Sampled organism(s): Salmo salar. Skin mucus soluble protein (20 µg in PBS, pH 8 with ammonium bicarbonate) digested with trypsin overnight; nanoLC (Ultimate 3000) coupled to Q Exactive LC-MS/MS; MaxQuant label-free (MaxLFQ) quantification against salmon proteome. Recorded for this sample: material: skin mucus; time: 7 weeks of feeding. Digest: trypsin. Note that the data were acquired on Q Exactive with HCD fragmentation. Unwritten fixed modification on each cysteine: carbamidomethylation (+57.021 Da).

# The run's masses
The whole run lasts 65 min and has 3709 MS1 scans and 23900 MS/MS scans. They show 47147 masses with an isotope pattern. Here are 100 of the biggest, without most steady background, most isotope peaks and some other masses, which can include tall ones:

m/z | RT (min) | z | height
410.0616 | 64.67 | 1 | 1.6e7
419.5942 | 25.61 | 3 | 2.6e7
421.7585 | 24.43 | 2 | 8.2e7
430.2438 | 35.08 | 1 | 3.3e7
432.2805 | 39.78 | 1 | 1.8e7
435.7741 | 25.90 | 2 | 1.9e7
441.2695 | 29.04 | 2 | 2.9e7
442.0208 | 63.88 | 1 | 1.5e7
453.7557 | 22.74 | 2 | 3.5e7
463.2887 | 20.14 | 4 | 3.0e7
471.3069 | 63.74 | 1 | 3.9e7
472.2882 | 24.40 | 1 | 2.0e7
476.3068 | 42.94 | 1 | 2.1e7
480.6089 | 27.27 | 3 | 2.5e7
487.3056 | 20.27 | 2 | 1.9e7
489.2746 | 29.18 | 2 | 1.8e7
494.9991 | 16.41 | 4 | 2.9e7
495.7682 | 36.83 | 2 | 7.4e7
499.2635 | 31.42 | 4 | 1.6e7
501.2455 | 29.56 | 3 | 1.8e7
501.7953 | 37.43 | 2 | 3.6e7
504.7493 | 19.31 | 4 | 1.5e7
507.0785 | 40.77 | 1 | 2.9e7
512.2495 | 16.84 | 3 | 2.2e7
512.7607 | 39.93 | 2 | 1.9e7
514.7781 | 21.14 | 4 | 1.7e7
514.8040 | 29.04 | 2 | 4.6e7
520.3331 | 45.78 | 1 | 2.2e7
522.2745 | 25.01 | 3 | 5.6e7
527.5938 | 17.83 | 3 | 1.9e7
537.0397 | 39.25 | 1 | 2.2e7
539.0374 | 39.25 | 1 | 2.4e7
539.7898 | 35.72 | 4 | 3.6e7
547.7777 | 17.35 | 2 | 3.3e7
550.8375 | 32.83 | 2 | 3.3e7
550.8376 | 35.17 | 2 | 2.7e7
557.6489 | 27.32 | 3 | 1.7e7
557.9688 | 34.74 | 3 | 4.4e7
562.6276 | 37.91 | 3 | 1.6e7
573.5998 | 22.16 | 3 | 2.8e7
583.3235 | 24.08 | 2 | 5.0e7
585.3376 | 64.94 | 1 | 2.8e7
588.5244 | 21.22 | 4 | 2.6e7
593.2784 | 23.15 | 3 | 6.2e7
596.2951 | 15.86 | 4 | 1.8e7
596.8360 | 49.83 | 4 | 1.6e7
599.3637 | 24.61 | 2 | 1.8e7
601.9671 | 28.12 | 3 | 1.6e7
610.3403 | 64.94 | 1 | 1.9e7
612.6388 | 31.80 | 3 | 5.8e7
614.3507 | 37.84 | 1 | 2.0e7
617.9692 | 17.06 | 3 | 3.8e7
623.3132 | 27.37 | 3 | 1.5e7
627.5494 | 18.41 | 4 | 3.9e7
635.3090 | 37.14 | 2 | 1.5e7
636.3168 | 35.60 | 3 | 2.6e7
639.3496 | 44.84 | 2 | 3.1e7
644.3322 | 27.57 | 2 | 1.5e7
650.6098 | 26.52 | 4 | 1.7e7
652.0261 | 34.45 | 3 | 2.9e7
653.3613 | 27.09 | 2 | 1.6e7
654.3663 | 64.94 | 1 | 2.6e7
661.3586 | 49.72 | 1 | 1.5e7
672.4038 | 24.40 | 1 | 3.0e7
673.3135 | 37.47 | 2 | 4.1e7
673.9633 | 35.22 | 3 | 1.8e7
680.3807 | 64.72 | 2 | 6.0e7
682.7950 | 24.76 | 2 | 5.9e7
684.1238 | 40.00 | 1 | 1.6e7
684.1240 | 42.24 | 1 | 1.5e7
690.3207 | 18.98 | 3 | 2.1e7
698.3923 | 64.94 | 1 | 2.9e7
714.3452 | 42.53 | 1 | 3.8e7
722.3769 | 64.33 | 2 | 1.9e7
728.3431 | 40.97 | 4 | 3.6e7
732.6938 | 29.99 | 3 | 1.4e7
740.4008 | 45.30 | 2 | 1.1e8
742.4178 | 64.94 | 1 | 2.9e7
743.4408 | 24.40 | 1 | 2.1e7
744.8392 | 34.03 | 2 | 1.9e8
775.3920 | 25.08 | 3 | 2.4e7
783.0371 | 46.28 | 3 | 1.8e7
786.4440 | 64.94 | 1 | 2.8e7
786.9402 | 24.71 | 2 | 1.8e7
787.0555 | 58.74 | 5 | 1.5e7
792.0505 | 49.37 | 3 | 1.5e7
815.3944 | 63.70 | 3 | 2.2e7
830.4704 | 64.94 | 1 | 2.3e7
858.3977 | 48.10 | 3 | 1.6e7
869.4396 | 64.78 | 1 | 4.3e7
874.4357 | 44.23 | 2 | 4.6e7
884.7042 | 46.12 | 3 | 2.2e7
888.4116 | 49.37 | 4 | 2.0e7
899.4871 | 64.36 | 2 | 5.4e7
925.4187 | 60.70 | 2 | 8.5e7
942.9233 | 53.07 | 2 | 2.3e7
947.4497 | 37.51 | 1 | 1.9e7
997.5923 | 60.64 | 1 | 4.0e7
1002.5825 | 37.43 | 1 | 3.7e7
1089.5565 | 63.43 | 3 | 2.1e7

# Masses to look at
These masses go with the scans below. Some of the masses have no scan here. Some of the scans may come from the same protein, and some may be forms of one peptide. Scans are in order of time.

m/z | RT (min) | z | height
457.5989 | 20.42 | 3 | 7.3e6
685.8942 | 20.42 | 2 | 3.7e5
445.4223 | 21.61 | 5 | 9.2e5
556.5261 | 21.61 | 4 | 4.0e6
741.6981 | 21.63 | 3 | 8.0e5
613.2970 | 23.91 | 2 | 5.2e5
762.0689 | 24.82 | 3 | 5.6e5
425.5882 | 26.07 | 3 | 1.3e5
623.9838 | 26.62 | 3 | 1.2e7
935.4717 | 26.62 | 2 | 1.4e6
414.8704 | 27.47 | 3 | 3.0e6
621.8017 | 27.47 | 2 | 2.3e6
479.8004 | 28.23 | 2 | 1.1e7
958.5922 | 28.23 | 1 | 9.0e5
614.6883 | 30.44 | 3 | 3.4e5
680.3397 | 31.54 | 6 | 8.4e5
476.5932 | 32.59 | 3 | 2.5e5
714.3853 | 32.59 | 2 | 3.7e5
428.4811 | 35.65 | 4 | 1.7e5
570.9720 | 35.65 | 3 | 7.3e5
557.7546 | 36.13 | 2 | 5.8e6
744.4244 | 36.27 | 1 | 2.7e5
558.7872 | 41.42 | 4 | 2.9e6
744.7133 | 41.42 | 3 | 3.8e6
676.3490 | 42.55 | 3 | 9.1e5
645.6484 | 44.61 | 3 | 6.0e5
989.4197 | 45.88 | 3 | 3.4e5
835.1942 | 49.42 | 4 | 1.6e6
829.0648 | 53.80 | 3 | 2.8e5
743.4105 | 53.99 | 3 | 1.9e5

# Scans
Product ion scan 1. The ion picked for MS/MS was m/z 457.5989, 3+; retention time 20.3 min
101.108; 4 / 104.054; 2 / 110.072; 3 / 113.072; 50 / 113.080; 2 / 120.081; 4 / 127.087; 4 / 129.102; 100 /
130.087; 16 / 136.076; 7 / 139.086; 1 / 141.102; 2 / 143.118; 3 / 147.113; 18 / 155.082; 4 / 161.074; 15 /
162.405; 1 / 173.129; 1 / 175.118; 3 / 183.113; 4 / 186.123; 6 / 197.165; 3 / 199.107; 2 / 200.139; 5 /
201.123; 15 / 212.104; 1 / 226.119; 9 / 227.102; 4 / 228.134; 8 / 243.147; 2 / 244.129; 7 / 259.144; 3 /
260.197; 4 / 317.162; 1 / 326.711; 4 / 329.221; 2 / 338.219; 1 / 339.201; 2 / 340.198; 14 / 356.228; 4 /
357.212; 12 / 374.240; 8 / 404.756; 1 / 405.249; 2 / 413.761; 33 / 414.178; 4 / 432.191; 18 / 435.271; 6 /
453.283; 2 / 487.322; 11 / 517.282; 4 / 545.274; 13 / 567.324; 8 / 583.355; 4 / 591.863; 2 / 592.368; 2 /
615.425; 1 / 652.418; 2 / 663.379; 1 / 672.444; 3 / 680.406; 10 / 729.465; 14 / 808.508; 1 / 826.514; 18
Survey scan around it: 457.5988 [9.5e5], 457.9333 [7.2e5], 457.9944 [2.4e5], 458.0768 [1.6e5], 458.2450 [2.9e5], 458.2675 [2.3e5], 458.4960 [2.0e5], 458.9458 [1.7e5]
Peak labels: 147.113 [y1 +K] | 260.197 [y2 +I] | 374.240 [y3 +N] | 487.322 [y4 +I] | 615.425 [y5 +K] | 672.444 [y6 +G] | 729.465 [y7 +G] | 826.514 [y8 +P] | 413.761 [y8^2] | 591.863 [y11^2 +KDI] | 317.162 [b3 +GMK] | 432.191 [b4 +D] | 545.274 [b5 +I] | 129.102 [y1-H2O] | 130.087 [y1-NH3] | 356.228 [y3-H2O] | 357.212 [y3-NH3] | 405.249 [y8-NH3^2] | 583.355 [y11-NH3^2] | 414.178 [b4-H2O] | 161.074 [a2] | 517.282 [a5] | 212.104 [internal PGG] | 243.147 [internal GGK] | 340.198 [internal PGGK] | 453.283 [internal PGGKI] | 567.324 [internal PGGKIN] | 101.108 [K immonium] | 104.054 [M immonium] | 592.368 [y11^2+i]
Best candidate: GMKDIPGGKINIK - very strong, 99%
Protein: Profilin (LOC123728780, A0ABM3DFU5)

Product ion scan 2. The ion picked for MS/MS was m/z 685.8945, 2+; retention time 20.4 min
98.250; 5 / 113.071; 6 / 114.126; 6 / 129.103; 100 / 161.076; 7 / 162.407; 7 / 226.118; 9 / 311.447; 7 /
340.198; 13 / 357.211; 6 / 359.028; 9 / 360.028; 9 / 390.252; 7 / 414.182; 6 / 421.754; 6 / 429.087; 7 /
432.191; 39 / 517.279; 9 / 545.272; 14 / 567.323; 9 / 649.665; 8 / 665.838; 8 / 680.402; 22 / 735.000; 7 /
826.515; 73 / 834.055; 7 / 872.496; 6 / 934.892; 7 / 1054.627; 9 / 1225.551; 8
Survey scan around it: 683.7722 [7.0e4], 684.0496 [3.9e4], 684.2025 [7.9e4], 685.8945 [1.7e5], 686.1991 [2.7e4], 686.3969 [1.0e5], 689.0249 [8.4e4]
The same neutral mass as scan 1, in a different charge state and at about the same time. Recurring here: that scan's b4, b5 and y8.
Peak labels: 826.515 [y8] | 1054.627 [y10 +DI] | 432.191 [b4] | 545.272 [b5 +I] | 129.103 [y1-H2O] | 357.211 [y3-NH3] | 414.182 [b4-H2O] | 161.076 [a2] | 517.279 [a5] | 340.198 [internal PGGK] | 567.323 [internal PGGKIN]
Best candidate: GMKDIPGGKINIK - strong, 90%
Protein: Profilin (LOC123728780, A0ABM3DFU5)

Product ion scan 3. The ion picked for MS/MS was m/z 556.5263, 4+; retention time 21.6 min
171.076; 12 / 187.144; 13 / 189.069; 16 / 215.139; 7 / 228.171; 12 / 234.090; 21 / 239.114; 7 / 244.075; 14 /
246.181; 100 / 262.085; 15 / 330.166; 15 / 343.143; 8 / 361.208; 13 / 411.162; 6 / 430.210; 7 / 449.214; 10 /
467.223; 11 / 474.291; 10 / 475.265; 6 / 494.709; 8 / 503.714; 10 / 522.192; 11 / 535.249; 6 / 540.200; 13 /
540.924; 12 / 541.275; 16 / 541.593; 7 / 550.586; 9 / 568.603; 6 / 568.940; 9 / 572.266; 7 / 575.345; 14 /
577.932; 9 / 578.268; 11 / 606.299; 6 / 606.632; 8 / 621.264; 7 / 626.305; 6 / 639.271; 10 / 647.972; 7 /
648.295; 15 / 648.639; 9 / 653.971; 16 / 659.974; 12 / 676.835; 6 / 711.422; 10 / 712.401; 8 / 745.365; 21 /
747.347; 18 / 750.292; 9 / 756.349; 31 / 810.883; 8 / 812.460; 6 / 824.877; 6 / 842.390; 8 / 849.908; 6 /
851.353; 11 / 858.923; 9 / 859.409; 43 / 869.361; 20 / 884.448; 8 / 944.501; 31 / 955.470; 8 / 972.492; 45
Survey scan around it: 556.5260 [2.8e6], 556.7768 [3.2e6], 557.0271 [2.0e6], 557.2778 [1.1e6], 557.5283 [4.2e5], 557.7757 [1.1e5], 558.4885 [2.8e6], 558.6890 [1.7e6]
Peak labels: 246.181 [y2 +VK] | 361.208 [y3 +D] | 474.291 [y4 +L] | 575.345 [y5 +T] | 712.401 [y6 +H] | 884.448 [y8 +GD] | 626.305 [y11^2 +HTE] | 262.085 [b2 +CT] | 745.365 [b6] | 859.409 [b7 +N] | 430.210 [b7^2] | 972.492 [b8 +L] | 756.349 [b13^2] | 824.877 [b14^2 +H] | 659.974 [b17^3 +TLD] | 228.171 [y2-H2O] | 244.075 [b2-H2O] | 343.143 [b3-H2O] | 842.390 [b7-NH3] | 955.470 [b8-NH3] | 747.347 [b13-H2O^2] | 234.090 [a2] | 944.501 [a8] | 187.144 [internal TL-CO] | 215.139 [internal TL] | 239.114 [internal HT] | 330.166 [internal TLD] | 411.162 [internal GDHT] | 467.223 [internal DHTL]
Best candidate: CTVLRDNLHTEGDHTLDVK - very strong, 99%
Protein: Profilin (LOC123728780, A0ABM3DFU5)

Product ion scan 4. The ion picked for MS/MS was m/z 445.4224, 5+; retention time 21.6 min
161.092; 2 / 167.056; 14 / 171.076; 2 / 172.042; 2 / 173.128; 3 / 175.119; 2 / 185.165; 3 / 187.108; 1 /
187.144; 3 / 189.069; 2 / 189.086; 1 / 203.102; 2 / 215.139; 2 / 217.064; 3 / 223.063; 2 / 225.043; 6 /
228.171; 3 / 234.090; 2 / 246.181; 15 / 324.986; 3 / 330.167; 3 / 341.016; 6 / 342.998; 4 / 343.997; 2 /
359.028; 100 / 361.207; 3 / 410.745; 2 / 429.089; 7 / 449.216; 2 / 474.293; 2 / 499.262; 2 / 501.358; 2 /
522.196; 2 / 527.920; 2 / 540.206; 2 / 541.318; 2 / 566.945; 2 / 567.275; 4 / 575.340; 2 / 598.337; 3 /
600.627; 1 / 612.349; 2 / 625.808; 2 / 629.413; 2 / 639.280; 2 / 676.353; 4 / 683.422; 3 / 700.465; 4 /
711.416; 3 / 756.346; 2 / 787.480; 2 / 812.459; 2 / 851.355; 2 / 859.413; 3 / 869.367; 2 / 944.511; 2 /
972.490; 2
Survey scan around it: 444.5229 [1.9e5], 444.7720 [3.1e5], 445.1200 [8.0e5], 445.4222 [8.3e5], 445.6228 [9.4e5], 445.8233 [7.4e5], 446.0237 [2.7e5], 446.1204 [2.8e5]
The same neutral mass as scan 3, at another charge and at about the same time. Recurring here: scan 3's b7, b8, b13^2, y2, y3, y4 and y5.
Peak labels: 246.181 [y2 +VK] | 361.207 [y3 +D] | 474.293 [y4 +L] | 575.340 [y5 +T] | 859.413 [b7] | 972.490 [b8 +L] | 756.346 [b13^2] | 228.171 [y2-H2O] | 234.090 [a2]
Best candidate: CTVLRDNLHTEGDHTLDVK - strong, 90%
Protein: Profilin (LOC123728780, A0ABM3DFU5)

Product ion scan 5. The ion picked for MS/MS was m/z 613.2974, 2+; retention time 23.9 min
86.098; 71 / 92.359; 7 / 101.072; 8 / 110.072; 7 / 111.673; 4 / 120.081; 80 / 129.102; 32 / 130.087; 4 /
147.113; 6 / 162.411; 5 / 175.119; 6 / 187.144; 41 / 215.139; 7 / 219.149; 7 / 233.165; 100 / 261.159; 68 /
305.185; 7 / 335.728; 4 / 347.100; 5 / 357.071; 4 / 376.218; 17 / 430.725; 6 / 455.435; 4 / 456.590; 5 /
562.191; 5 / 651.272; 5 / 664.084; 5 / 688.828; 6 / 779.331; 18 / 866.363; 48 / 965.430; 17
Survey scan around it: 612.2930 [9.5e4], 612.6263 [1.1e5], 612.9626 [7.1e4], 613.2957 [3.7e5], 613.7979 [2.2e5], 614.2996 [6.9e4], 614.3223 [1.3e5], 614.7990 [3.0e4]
Peak labels: 147.113 [y1 +K] | 305.185 [y3 +SA] | 376.218 [y4 +A] | 651.272 [y6 +CD] | 779.331 [y8 +GA] | 866.363 [y9 +S] | 965.430 [y10 +V] | 261.159 [b2 +LF] | 129.102 [y1-H2O] | 130.087 [y1-NH3] | 233.165 [a2] | 347.100 [internal ACD] | 86.098 [L/I immonium] | 120.081 [F immonium]
Best candidate: LFVSGACDASAK - very strong, 99%
Protein: Guanine nucleotide-binding protein G(I)/G(S)/G(T) subunit beta-1 isoform X1 (GBB1, B5X1F5)

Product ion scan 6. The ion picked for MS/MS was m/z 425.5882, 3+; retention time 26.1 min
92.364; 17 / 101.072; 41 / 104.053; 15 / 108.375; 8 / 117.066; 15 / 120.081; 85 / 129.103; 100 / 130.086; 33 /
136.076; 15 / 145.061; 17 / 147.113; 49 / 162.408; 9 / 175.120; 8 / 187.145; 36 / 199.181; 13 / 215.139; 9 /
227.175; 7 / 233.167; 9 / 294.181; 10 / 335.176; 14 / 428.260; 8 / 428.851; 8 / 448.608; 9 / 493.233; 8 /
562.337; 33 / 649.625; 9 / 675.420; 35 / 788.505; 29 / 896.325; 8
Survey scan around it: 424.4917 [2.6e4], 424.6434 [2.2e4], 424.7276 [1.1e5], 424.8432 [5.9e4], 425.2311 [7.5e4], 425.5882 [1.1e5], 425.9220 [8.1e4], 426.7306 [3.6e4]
Peak labels: 147.113 [y1 +K] | 335.176 [y3 +GM] | 562.337 [y5 +VK] | 675.420 [y6 +I] | 788.505 [y7 +I] | 145.061 [b2 +SG] | 129.103 [y1-H2O] | 130.086 [y1-NH3] | 117.066 [a2] | 101.072 [Q immonium] | 104.053 [M immonium]
Best candidate: SGQTLIIVKGMK - very strong, 98%
Protein: Profilin (LOC123728780, A0ABM3DFU5)

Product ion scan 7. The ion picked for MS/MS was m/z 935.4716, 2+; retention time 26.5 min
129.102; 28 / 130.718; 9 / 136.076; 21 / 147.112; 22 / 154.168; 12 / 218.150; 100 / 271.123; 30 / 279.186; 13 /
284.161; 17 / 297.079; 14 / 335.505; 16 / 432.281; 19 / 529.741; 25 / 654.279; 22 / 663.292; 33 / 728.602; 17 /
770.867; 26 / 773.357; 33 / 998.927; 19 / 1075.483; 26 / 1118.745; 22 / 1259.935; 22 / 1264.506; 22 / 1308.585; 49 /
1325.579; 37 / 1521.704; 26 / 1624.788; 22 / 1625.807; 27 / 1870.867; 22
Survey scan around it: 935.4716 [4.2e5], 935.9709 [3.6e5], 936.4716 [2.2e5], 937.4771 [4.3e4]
Peak labels: 147.112 [y1 +K] | 218.150 [y2 +A] | 432.281 [y4 +TI] | 773.357 [b7] | 1075.483 [b10 +TNS] | 1325.579 [b12 +YS] | 663.292 [b12^2] | 129.102 [y1-H2O] | 271.123 [b2-NH3] | 654.279 [b12-H2O^2] | 1521.704 [b14-H2O] | 136.076 [Y immonium]
Best candidate: MRPTATDTNSYSITIAK - strong, 90%
Protein: Profilin (LOC123728780, A0ABM3DFU5)

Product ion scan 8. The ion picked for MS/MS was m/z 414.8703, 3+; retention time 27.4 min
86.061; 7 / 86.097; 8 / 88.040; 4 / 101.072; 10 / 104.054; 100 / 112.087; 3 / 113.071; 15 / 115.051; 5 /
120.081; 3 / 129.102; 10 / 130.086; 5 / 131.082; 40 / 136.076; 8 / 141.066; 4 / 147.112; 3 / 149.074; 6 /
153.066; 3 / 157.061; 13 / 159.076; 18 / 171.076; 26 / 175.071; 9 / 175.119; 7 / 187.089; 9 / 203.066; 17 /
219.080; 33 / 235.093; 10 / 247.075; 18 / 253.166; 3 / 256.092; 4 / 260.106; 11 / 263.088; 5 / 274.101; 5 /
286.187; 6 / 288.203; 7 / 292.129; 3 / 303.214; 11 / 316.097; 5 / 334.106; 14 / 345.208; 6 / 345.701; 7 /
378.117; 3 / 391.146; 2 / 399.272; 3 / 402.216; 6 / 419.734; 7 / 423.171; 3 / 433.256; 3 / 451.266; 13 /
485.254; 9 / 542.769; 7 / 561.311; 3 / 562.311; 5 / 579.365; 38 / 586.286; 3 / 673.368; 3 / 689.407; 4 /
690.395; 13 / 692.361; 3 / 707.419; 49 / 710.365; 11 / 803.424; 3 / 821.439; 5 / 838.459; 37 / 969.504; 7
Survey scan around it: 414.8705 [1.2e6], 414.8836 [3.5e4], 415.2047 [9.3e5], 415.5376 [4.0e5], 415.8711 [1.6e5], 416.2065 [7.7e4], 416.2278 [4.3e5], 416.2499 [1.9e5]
Peak labels: 147.112 [y1 +K] | 303.214 [y2 +R] | 579.365 [y4 +YL] | 707.419 [y5 +Q] | 838.459 [y6 +M] | 419.734 [y6^2] | 969.504 [y7 +M] | 485.254 [y7^2] | 542.769 [y8^2 +D] | 586.286 [y9^2 +S] | 159.076 [b2 +AS] | 274.101 [b3 +D] | 129.102 [y1-H2O] | 130.086 [y1-NH3] | 286.187 [y2-NH3] | 399.272 [y3-NH3] | 690.395 [y5-NH3] | 345.701 [y5-NH3^2] | 821.439 [y6-NH3] | 141.066 [b2-H2O] | 256.092 [b3-H2O] | 131.082 [a2] | 175.071 [internal SD-CO] | 203.066 [internal SD] | 219.080 [internal DM-CO] | 235.093 [internal MM-CO] | 247.075 [internal DM] | 260.106 [internal MQ] | 263.088 [internal MM] | 292.129 [internal QY] | 316.097 [internal SDM-H2O] | 334.106 [internal SDM] | 378.117 [internal DMM] | 391.146 [internal MMQ] | 423.171 [internal MQY] | 433.256 [internal YLR] | 561.311 [internal QYLR] | 86.097 [L/I immonium] | 88.040 [D immonium] | 101.072 [Q immonium] | 104.054 [M immonium] | 112.087 [R-NH3 immonium] | 136.076 [Y immonium]
Best candidate: ASDMMQYLRK - very strong, 99%
Protein: Profilin (LOC123728780, A0ABM3DFU5)

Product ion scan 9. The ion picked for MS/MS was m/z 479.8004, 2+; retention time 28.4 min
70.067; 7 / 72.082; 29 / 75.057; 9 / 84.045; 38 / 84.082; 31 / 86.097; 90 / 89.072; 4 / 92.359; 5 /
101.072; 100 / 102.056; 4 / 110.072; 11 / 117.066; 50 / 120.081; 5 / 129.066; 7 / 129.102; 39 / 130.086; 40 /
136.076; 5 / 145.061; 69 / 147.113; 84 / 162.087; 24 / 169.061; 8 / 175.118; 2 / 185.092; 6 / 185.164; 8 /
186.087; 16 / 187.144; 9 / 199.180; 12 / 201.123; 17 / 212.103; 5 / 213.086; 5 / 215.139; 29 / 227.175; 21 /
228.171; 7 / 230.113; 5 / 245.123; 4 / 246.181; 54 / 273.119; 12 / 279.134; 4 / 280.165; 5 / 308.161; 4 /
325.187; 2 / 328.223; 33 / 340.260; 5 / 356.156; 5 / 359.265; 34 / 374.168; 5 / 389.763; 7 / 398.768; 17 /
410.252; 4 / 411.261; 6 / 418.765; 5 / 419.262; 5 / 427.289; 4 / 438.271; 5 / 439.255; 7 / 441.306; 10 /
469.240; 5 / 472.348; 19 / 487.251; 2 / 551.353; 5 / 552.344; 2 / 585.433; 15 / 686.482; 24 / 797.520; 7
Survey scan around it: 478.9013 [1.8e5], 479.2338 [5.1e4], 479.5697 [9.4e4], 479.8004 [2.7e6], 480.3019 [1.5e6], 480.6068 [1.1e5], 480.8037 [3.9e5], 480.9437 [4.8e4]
Relative to scan 6, the neutral mass is about 316.16 Da lighter. Recurring here: scan 6's b2 and y1. Moved by the same mass: that scan's y5 to 246.181 (y2 here), y6 to 359.265 (y3 here), y7 to 472.348 (y4 here).
Peak labels: 147.113 [y1 +K] | 246.181 [y2 +V] | 359.265 [y3 +I] | 472.348 [y4 +I] | 585.433 [y5 +L] | 686.482 [y6 +T] | 145.061 [b2 +SG] | 273.119 [b3 +Q] | 374.168 [b4 +T] | 487.251 [b5 +L] | 129.102 [y1-H2O] | 130.086 [y1-NH3] | 228.171 [y2-H2O] | 797.520 [y7-NH3] | 398.768 [y7-H2O^2] | 356.156 [b4-H2O] | 469.240 [b5-H2O] | 117.066 [a2] | 245.123 [a3] | 186.087 [internal GQ] | 187.144 [internal TL-CO] | 199.180 [internal LI-CO] | 212.103 [internal QT-H2O] | 215.139 [internal TL] | 227.175 [internal LI] | 230.113 [internal QT] | 328.223 [internal TLI] | 340.260 [internal LII] | 441.306 [internal TLII] | 72.082 [V immonium] | 84.045 [Q-NH3 immonium] | 84.082 [K-NH3 immonium] | 86.097 [L/I immonium] | 101.072 [Q immonium]
Best candidate: SGQTLIIVK - very strong, 99%
Protein: Profilin (LOC123728780, A0ABM3DFU5)

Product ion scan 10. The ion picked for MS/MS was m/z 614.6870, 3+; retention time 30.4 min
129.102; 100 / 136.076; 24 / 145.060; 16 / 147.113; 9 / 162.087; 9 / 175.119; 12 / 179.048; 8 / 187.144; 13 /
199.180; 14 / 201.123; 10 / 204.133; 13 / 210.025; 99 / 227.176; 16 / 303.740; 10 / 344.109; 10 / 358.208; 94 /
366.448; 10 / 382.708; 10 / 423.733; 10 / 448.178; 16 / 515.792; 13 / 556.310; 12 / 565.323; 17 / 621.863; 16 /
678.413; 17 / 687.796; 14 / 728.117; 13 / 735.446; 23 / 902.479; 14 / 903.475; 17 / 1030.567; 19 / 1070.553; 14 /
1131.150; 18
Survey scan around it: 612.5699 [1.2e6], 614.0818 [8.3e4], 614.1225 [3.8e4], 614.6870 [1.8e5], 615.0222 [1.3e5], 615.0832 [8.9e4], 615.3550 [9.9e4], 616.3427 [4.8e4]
Against scan 6, this peptide measures about 567.30 Da heavier. Recurring here: that scan's b2 and y1. Moved by the same mass: that scan's y3 to 902.479 (y9 here).
Peak labels: 147.113 [y1 +K] | 204.133 [y2 +G] | 358.208 [y4 +PG] | 902.479 [y9] | 1030.567 [y10 +K] | 515.792 [y10^2] | 565.323 [y11^2 +V] | 621.863 [y12^2 +I] | 678.413 [y13^2 +I] | 145.060 [b2 +SG] | 129.102 [y1-H2O] | 556.310 [b11-NH3^2]
Best candidate: SGQTLIIVKGMKDIPGGK - very strong, 99%
Protein: Profilin (LOC123728780, A0ABM3DFU5)

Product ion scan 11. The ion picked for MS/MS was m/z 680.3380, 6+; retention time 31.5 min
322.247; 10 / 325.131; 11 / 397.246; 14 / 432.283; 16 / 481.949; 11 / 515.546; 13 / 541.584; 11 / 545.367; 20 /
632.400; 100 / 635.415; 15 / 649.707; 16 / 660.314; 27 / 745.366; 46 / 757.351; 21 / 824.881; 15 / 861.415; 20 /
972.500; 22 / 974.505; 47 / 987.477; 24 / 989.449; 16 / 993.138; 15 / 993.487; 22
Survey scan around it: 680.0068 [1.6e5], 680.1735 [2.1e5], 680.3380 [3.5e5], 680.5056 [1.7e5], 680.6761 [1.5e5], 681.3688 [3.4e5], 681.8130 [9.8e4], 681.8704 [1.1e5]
Peak labels: 432.283 [y4] | 545.367 [y5 +I] | 632.400 [y6 +S] | 745.366 [b6] | 972.500 [b8 +NL] | 824.881 [b14^2] | 989.449 [b17^2 +TLD] | 993.138 [b26^3]
Best candidate: CTVLRDNLHTEGDHTLDVKMRPTATDTN[Deamidated]SYSITIAK via the M+2 peak - weak, 45%; else CTVLRDNLHTEGDHTLDVKMRPTATDTNSYSITIAK via the M+3 peak - very weak, 10%; else other - weak, 45%
Protein: Profilin (LOC123728780, A0ABM3DFU5), if the peptide is right

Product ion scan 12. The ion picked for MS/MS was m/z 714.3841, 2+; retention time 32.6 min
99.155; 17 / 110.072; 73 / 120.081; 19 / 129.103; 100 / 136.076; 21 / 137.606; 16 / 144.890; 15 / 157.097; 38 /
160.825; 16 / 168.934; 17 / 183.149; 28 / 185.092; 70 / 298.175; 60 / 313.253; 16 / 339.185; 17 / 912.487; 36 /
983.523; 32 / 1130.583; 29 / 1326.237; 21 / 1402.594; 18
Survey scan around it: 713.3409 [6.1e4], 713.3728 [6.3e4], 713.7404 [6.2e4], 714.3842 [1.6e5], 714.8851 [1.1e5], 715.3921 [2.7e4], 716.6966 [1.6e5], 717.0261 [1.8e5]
Peak labels: 912.487 [y9] | 983.523 [y10 +A] | 1130.583 [y11 +F] | 185.092 [b2 +SP] | 298.175 [b3 +L] | 129.103 [y1-H2O] | 157.097 [a2] | 110.072 [H immonium] | 120.081 [F immonium]
Best candidate: SPLFASGLHLSGNK - strong, 90%
Protein: Profilin (LOC123728780, A0ABM3DFU5)

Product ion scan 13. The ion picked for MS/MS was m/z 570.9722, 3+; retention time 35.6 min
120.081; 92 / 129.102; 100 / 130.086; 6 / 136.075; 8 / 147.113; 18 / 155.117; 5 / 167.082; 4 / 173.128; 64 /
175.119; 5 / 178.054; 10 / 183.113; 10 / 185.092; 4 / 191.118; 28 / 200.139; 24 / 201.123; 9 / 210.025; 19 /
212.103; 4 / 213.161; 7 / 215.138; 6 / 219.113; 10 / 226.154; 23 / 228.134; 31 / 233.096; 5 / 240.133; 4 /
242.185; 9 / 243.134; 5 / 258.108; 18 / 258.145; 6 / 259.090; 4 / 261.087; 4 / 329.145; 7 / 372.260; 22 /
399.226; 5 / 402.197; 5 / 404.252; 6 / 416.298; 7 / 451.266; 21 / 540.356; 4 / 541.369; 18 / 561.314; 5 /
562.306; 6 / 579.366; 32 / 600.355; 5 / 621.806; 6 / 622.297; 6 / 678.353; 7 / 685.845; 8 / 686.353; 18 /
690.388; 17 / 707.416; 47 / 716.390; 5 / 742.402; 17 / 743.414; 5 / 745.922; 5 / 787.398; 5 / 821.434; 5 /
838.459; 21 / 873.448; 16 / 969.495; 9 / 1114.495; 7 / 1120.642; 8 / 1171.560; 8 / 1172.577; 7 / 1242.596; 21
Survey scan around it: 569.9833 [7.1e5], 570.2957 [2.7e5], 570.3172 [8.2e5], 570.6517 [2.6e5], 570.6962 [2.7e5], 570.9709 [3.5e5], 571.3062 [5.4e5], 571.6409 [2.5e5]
Compared with scan 8, the neutral mass is about 468.31 Da heavier. Shared peaks include that scan's y1, y4, y5, y6 and y7. Shifted by that mass: that scan's b3 to 742.402 (b7 here).
Peak labels: 147.113 [y1 +K] | 416.298 [y3 +LR] | 579.366 [y4 +Y] | 707.416 [y5 +Q] | 838.459 [y6 +M] | 969.495 [y7 +M] | 1171.560 [y9 +SD] | 1242.596 [y10 +A] | 621.806 [y10^2] | 685.845 [y11^2 +K] | 228.134 [b2 +IN] | 540.356 [b5 +IKA] | 742.402 [b7 +SD] | 873.448 [b8 +M] | 129.102 [y1-H2O] | 130.086 [y1-NH3] | 690.388 [y5-NH3] | 821.434 [y6-NH3] | 226.154 [b4-H2O^2] | 200.139 [a2] | 402.197 [internal KASD] | 561.314 [internal QYLR] | 136.075 [Y immonium]
Best candidate: INIKASDMMQYLRK - very strong, 99%
Protein: Profilin (LOC123728780, A0ABM3DFU5)

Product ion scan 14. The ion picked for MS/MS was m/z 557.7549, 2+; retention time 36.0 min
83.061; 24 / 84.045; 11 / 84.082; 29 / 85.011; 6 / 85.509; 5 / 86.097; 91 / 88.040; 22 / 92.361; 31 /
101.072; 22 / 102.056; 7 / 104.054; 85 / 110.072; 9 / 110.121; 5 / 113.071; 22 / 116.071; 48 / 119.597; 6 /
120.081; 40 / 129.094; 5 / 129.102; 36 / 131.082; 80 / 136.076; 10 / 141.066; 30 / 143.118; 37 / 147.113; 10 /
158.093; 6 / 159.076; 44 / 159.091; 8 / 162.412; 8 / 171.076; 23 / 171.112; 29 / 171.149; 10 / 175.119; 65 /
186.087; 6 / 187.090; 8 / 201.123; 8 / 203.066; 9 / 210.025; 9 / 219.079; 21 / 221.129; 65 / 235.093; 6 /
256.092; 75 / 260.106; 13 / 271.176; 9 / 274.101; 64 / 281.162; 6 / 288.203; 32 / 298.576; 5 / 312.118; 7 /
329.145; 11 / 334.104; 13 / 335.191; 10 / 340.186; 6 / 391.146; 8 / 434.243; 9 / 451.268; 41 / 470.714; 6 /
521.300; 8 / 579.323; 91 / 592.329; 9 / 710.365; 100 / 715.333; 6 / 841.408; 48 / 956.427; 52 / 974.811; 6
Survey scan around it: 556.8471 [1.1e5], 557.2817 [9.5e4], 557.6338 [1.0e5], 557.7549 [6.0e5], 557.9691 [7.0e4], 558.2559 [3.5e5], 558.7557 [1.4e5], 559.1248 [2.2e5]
Compared with scan 8, this peptide measures about 128.09 Da lighter. Recurring here: scan 8's b2 and b3. Moved by the same mass: that scan's y2 to 175.119 (y1 here), y4 to 451.268 (y3 here), y5 to 579.323 (y4 here), y6 to 710.365 (y5 here), y7 to 841.408 (y6 here).
Peak labels: 175.119 [y1 +R] | 288.203 [y2 +L] | 451.268 [y3 +Y] | 579.323 [y4 +Q] | 710.365 [y5 +M] | 841.408 [y6 +M] | 956.427 [y7 +D] | 159.076 [b2 +AS] | 274.101 [b3 +D] | 158.093 [y1-NH3] | 271.176 [y2-NH3] | 434.243 [y3-NH3] | 141.066 [b2-H2O] | 256.092 [b3-H2O] | 131.082 [a2] | 203.066 [internal SD] | 260.106 [internal MQ] | 334.104 [internal SDM] | 391.146 [internal MMQ] | 84.045 [Q-NH3 immonium] | 86.097 [L/I immonium] | 88.040 [D immonium] | 101.072 [Q immonium] | 104.054 [M immonium] | 136.076 [Y immonium]
Best candidate: ASDMMQYLR - very strong, 99%
Protein: Profilin (LOC123728780, A0ABM3DFU5)

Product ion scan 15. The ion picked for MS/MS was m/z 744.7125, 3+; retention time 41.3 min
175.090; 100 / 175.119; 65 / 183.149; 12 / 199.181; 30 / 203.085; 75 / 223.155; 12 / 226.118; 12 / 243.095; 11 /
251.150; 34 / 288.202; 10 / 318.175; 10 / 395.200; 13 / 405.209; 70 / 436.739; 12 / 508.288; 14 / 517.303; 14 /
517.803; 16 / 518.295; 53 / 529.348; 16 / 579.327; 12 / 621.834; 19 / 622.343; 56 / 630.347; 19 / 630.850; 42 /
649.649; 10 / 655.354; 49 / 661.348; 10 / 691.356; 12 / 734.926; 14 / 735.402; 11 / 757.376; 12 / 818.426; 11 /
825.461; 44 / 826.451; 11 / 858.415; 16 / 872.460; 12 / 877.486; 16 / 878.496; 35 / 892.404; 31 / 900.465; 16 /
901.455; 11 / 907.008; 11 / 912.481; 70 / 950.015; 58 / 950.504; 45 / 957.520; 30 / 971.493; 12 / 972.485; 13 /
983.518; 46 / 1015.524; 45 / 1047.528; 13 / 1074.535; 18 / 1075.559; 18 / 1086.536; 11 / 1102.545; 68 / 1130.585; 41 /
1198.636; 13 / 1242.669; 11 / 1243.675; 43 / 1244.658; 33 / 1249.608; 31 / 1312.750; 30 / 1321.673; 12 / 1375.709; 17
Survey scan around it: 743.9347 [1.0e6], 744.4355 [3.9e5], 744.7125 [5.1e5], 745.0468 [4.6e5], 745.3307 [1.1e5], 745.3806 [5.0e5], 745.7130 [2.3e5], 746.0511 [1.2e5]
Against scan 12, the neutral mass is about 804.36 Da heavier. Shared peaks include that scan's y9, y10 and y11. Moved by the same mass: that scan's b3 to 1102.545 (b10 here).
Peak labels: 318.175 [y3 +GNK] | 405.209 [y4 +S] | 518.295 [y5 +L] | 655.354 [y6 +H] | 825.461 [y8 +GL] | 912.481 [y9 +S] | 983.518 [y10 +A] | 1130.585 [y11 +F] | 1243.675 [y12 +L] | 622.343 [y12^2] | 950.015 [y18^2] | 1015.524 [y19^2 +M] | 203.085 [b2 +AM] | 892.404 [b8] | 1102.545 [b10 +PL] | 1249.608 [b11 +F] | 175.090 [a2] | 223.155 [internal LH-CO] | 251.150 [internal LH]
Best candidate: AMMSLDRSPLFASGLHLSGNK - very strong, 99%
Protein: Profilin (LOC123728780, A0ABM3DFU5)

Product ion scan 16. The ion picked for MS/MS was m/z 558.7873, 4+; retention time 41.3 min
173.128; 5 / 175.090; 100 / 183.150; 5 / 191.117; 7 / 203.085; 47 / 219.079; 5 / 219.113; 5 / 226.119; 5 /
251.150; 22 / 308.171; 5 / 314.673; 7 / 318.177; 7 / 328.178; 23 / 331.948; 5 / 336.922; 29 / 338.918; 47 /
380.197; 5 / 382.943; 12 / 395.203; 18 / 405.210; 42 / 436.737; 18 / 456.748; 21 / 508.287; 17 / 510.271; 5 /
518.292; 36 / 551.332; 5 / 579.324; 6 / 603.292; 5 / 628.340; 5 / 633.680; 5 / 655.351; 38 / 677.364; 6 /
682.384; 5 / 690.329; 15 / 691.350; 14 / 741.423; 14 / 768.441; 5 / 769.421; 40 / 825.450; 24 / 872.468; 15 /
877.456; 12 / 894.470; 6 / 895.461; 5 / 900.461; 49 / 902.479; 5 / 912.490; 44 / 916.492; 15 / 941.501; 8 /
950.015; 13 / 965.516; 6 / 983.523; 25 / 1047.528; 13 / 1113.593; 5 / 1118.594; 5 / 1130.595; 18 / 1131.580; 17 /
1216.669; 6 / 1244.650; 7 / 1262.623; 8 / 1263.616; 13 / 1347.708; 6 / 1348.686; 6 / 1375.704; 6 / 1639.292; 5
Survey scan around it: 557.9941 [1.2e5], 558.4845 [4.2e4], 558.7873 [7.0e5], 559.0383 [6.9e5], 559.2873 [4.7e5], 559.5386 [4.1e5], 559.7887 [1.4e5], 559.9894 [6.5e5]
The same neutral mass as scan 15, at another charge and at about the same time. Recurring here: that scan's y4, y5, y6, y8, y9, y10, y11 and y18^2.
Peak labels: 318.177 [y3 +GNK] | 405.210 [y4 +S] | 518.292 [y5 +L] | 655.351 [y6 +H] | 328.178 [y6^2] | 768.441 [y7 +L] | 825.450 [y8 +G] | 912.490 [y9 +S] | 456.748 [y9^2] | 983.523 [y10 +A] | 1130.595 [y11 +F] | 950.015 [y18^2] | 633.680 [y18^3] | 677.364 [y19^3 +M] | 203.085 [b2 +AM] | 894.470 [y9-H2O] | 895.461 [y9-NH3] | 965.516 [y10-H2O] | 941.501 [y18-NH3^2] | 175.090 [a2] | 191.117 [internal FA-CO] | 219.079 [internal MS] | 219.113 [internal FA] | 251.150 [internal LH] | 308.171 [internal GLH] | 395.203 [internal SGLH]
Best candidate: AMMSLDRSPLFASGLHLSGNK - very strong, 99%
Protein: Profilin (LOC123728780, A0ABM3DFU5)

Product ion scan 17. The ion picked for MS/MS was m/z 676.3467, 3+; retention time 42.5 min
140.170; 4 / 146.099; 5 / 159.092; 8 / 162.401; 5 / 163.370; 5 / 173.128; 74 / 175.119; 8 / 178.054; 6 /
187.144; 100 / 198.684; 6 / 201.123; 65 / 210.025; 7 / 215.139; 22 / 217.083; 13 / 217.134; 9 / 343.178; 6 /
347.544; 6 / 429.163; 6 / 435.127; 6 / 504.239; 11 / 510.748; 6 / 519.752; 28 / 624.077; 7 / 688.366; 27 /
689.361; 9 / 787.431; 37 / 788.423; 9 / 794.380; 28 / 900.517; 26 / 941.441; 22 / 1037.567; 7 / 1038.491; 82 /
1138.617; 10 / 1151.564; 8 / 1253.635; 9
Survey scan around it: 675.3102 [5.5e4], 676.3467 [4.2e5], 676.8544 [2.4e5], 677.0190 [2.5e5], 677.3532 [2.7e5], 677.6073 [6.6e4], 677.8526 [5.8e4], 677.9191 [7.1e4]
Peak labels: 504.239 [y4] | 688.366 [y6 +AI] | 787.431 [y7 +V] | 900.517 [y8 +L] | 1037.567 [y9 +H] | 1138.617 [y10 +T] | 1253.635 [y11 +D] | 215.139 [b2 +TL] | 187.144 [a2]
Best candidate: TLSETEIDTHLVAIAERE - strong, 90%
Protein: a variant or close relative of Proteasome subunit alpha type (PSA6, B5X619)

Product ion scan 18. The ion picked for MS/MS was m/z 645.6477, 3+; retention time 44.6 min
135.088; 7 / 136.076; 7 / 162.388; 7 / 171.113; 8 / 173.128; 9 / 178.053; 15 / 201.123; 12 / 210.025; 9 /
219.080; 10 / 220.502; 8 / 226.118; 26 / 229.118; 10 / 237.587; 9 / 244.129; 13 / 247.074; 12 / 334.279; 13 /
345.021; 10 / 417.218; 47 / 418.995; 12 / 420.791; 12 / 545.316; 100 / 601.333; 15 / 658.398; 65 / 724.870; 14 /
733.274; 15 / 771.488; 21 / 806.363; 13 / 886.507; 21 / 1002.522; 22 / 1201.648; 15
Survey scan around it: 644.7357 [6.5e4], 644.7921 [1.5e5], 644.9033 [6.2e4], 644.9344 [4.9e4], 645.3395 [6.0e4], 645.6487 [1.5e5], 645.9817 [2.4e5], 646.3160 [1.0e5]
Peak labels: 417.218 [y3 +QNR] | 545.316 [y4 +K] | 658.398 [y5 +I] | 771.488 [y6 +I] | 886.507 [y7 +D] | 1201.648 [y10 +SLD] | 601.333 [y10^2] | 173.128 [internal SL-CO] | 201.123 [internal SL] | 219.080 [internal MS] | 229.118 [internal LD] | 244.129 [internal DK] | 247.074 [internal MD]
Best candidate: [Acetyl]-ADKMDMSLDDIIKQNR - strong, 90%
Protein: THO complex subunit 4 isoform X1 (LOC106601423, A0A1S3RBI7)

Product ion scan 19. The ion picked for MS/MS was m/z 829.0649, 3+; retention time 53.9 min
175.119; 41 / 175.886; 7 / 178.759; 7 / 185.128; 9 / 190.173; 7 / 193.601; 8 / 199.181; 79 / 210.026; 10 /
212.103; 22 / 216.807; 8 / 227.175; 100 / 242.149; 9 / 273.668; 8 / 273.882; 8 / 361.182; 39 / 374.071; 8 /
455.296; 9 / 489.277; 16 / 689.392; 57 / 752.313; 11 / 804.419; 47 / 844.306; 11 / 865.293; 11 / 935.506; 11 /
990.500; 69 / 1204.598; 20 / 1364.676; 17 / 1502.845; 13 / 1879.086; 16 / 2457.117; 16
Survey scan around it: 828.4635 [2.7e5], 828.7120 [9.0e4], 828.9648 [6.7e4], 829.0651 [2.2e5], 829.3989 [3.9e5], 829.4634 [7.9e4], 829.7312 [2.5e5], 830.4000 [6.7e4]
Peak labels: 175.119 [y1 +R] | 361.182 [y3 +AD] | 489.277 [y4 +K] | 689.392 [y6 +SL] | 804.419 [y7 +D] | 990.500 [y8 +W] | 227.175 [b2 +LL] | 199.181 [a2] | 185.128 [internal LA] | 242.149 [internal LAG]
Best candidate: LLLAGYDDFNCNVWDSLKADR - strong, 90%
Protein: Guanine nucleotide-binding protein G(I)/G(S)/G(T) subunit beta-1 isoform X1 (GBB1, B5X1F5)

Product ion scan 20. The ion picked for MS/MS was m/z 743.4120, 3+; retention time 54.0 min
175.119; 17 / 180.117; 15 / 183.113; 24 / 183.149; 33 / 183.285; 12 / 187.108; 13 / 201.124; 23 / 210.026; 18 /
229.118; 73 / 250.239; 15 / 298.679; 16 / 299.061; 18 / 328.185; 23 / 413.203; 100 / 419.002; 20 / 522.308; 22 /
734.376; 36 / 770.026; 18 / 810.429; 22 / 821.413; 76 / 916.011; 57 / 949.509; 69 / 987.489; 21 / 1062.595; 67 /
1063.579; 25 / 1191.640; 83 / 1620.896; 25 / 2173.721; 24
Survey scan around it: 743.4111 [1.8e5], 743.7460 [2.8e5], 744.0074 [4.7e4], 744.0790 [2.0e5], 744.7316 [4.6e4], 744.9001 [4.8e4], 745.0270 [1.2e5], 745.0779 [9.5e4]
Peak labels: 175.119 [y1 +R] | 522.308 [y4 +TFV] | 734.376 [y6 +PD] | 821.413 [y7 +S] | 949.509 [y8 +K] | 1062.595 [y9 +I] | 1191.640 [y10 +E] | 810.429 [y14^2] | 229.118 [b2 +LD] | 328.185 [b3 +V] | 201.124 [a2] | 413.203 [internal PISD]
Best candidate: LDVAPISDIIEIKSPDTFVR - very strong, 99%
Protein: Electron transfer flavoprotein subunit alpha (ETFA, B5XG92)

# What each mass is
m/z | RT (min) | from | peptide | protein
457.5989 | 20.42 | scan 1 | GMKDIPGGKINIK | Profilin (A0ABM3DFU5)
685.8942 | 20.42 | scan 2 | GMKDIPGGKINIK | Profilin (A0ABM3DFU5)
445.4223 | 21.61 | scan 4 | CTVLRDNLHTEGDHTLDVK | Profilin (A0ABM3DFU5)
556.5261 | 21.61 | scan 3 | CTVLRDNLHTEGDHTLDVK | Profilin (A0ABM3DFU5)
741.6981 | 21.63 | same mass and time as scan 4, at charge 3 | CTVLRDNLHTEGDHTLDVK | Profilin (A0ABM3DFU5)
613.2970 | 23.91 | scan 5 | LFVSGACDASAK | GBB1
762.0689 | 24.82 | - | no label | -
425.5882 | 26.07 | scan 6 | SGQTLIIVKGMK | Profilin (A0ABM3DFU5)
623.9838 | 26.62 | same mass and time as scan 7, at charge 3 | MRPTATDTNSYSITIAK | Profilin (A0ABM3DFU5)
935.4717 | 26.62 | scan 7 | MRPTATDTNSYSITIAK | Profilin (A0ABM3DFU5)
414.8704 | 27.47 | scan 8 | ASDMMQYLRK | Profilin (A0ABM3DFU5)
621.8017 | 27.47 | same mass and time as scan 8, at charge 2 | ASDMMQYLRK | Profilin (A0ABM3DFU5)
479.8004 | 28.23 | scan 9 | SGQTLIIVK | Profilin (A0ABM3DFU5)
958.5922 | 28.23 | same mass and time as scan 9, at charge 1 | SGQTLIIVK | Profilin (A0ABM3DFU5)
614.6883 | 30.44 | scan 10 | SGQTLIIVKGMKDIPGGK | Profilin (A0ABM3DFU5)
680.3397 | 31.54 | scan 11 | CTVLRDNLHTEGDHTLDVKMRPTATDTN[Deamidated]SYSITIAK via the M+2 peak (only a guess) | Profilin (A0ABM3DFU5), if the peptide is right
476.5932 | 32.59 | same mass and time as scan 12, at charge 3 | SPLFASGLHLSGNK | Profilin (A0ABM3DFU5)
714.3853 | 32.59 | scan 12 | SPLFASGLHLSGNK | Profilin (A0ABM3DFU5)
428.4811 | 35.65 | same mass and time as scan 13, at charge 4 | INIKASDMMQYLRK | Profilin (A0ABM3DFU5)
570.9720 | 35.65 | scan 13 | INIKASDMMQYLRK | Profilin (A0ABM3DFU5)
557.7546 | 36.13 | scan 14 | ASDMMQYLR | Profilin (A0ABM3DFU5)
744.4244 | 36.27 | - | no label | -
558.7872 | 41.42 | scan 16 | AMMSLDRSPLFASGLHLSGNK | Profilin (A0ABM3DFU5)
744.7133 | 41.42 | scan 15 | AMMSLDRSPLFASGLHLSGNK | Profilin (A0ABM3DFU5)
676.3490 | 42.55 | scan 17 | TLSETEIDTHLVAIAERE | a variant or close relative of PSA6
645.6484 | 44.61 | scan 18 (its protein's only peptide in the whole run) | [Acetyl]-ADKMDMSLDDIIKQNR | THO complex subunit 4 isoform X1 (A0A1S3RBI7) (rests on one peptide)
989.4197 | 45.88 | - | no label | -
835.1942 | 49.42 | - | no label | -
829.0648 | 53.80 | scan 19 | LLLAGYDDFNCNVWDSLKADR | GBB1
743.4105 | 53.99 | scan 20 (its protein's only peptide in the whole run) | LDVAPISDIIEIKSPDTFVR | ETFA (rests on one peptide)

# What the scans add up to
- Scans 1, 2, 3, 4, 6, 7, 8, 9, 10, 12, 13, 14, 15 and 16: 11 peptides of Profilin (LOC123728780, A0ABM3DFU5). These scans cover residues 52-140 of its 143 residues. Scan 11 may belong here too.
- Scans 5 and 19: 2 peptides of Guanine nucleotide-binding protein G(I)/G(S)/G(T) subunit beta-1 isoform X1 (GBB1, B5X1F5). These scans cover residues 198-209 and 284-304 of its 340 residues.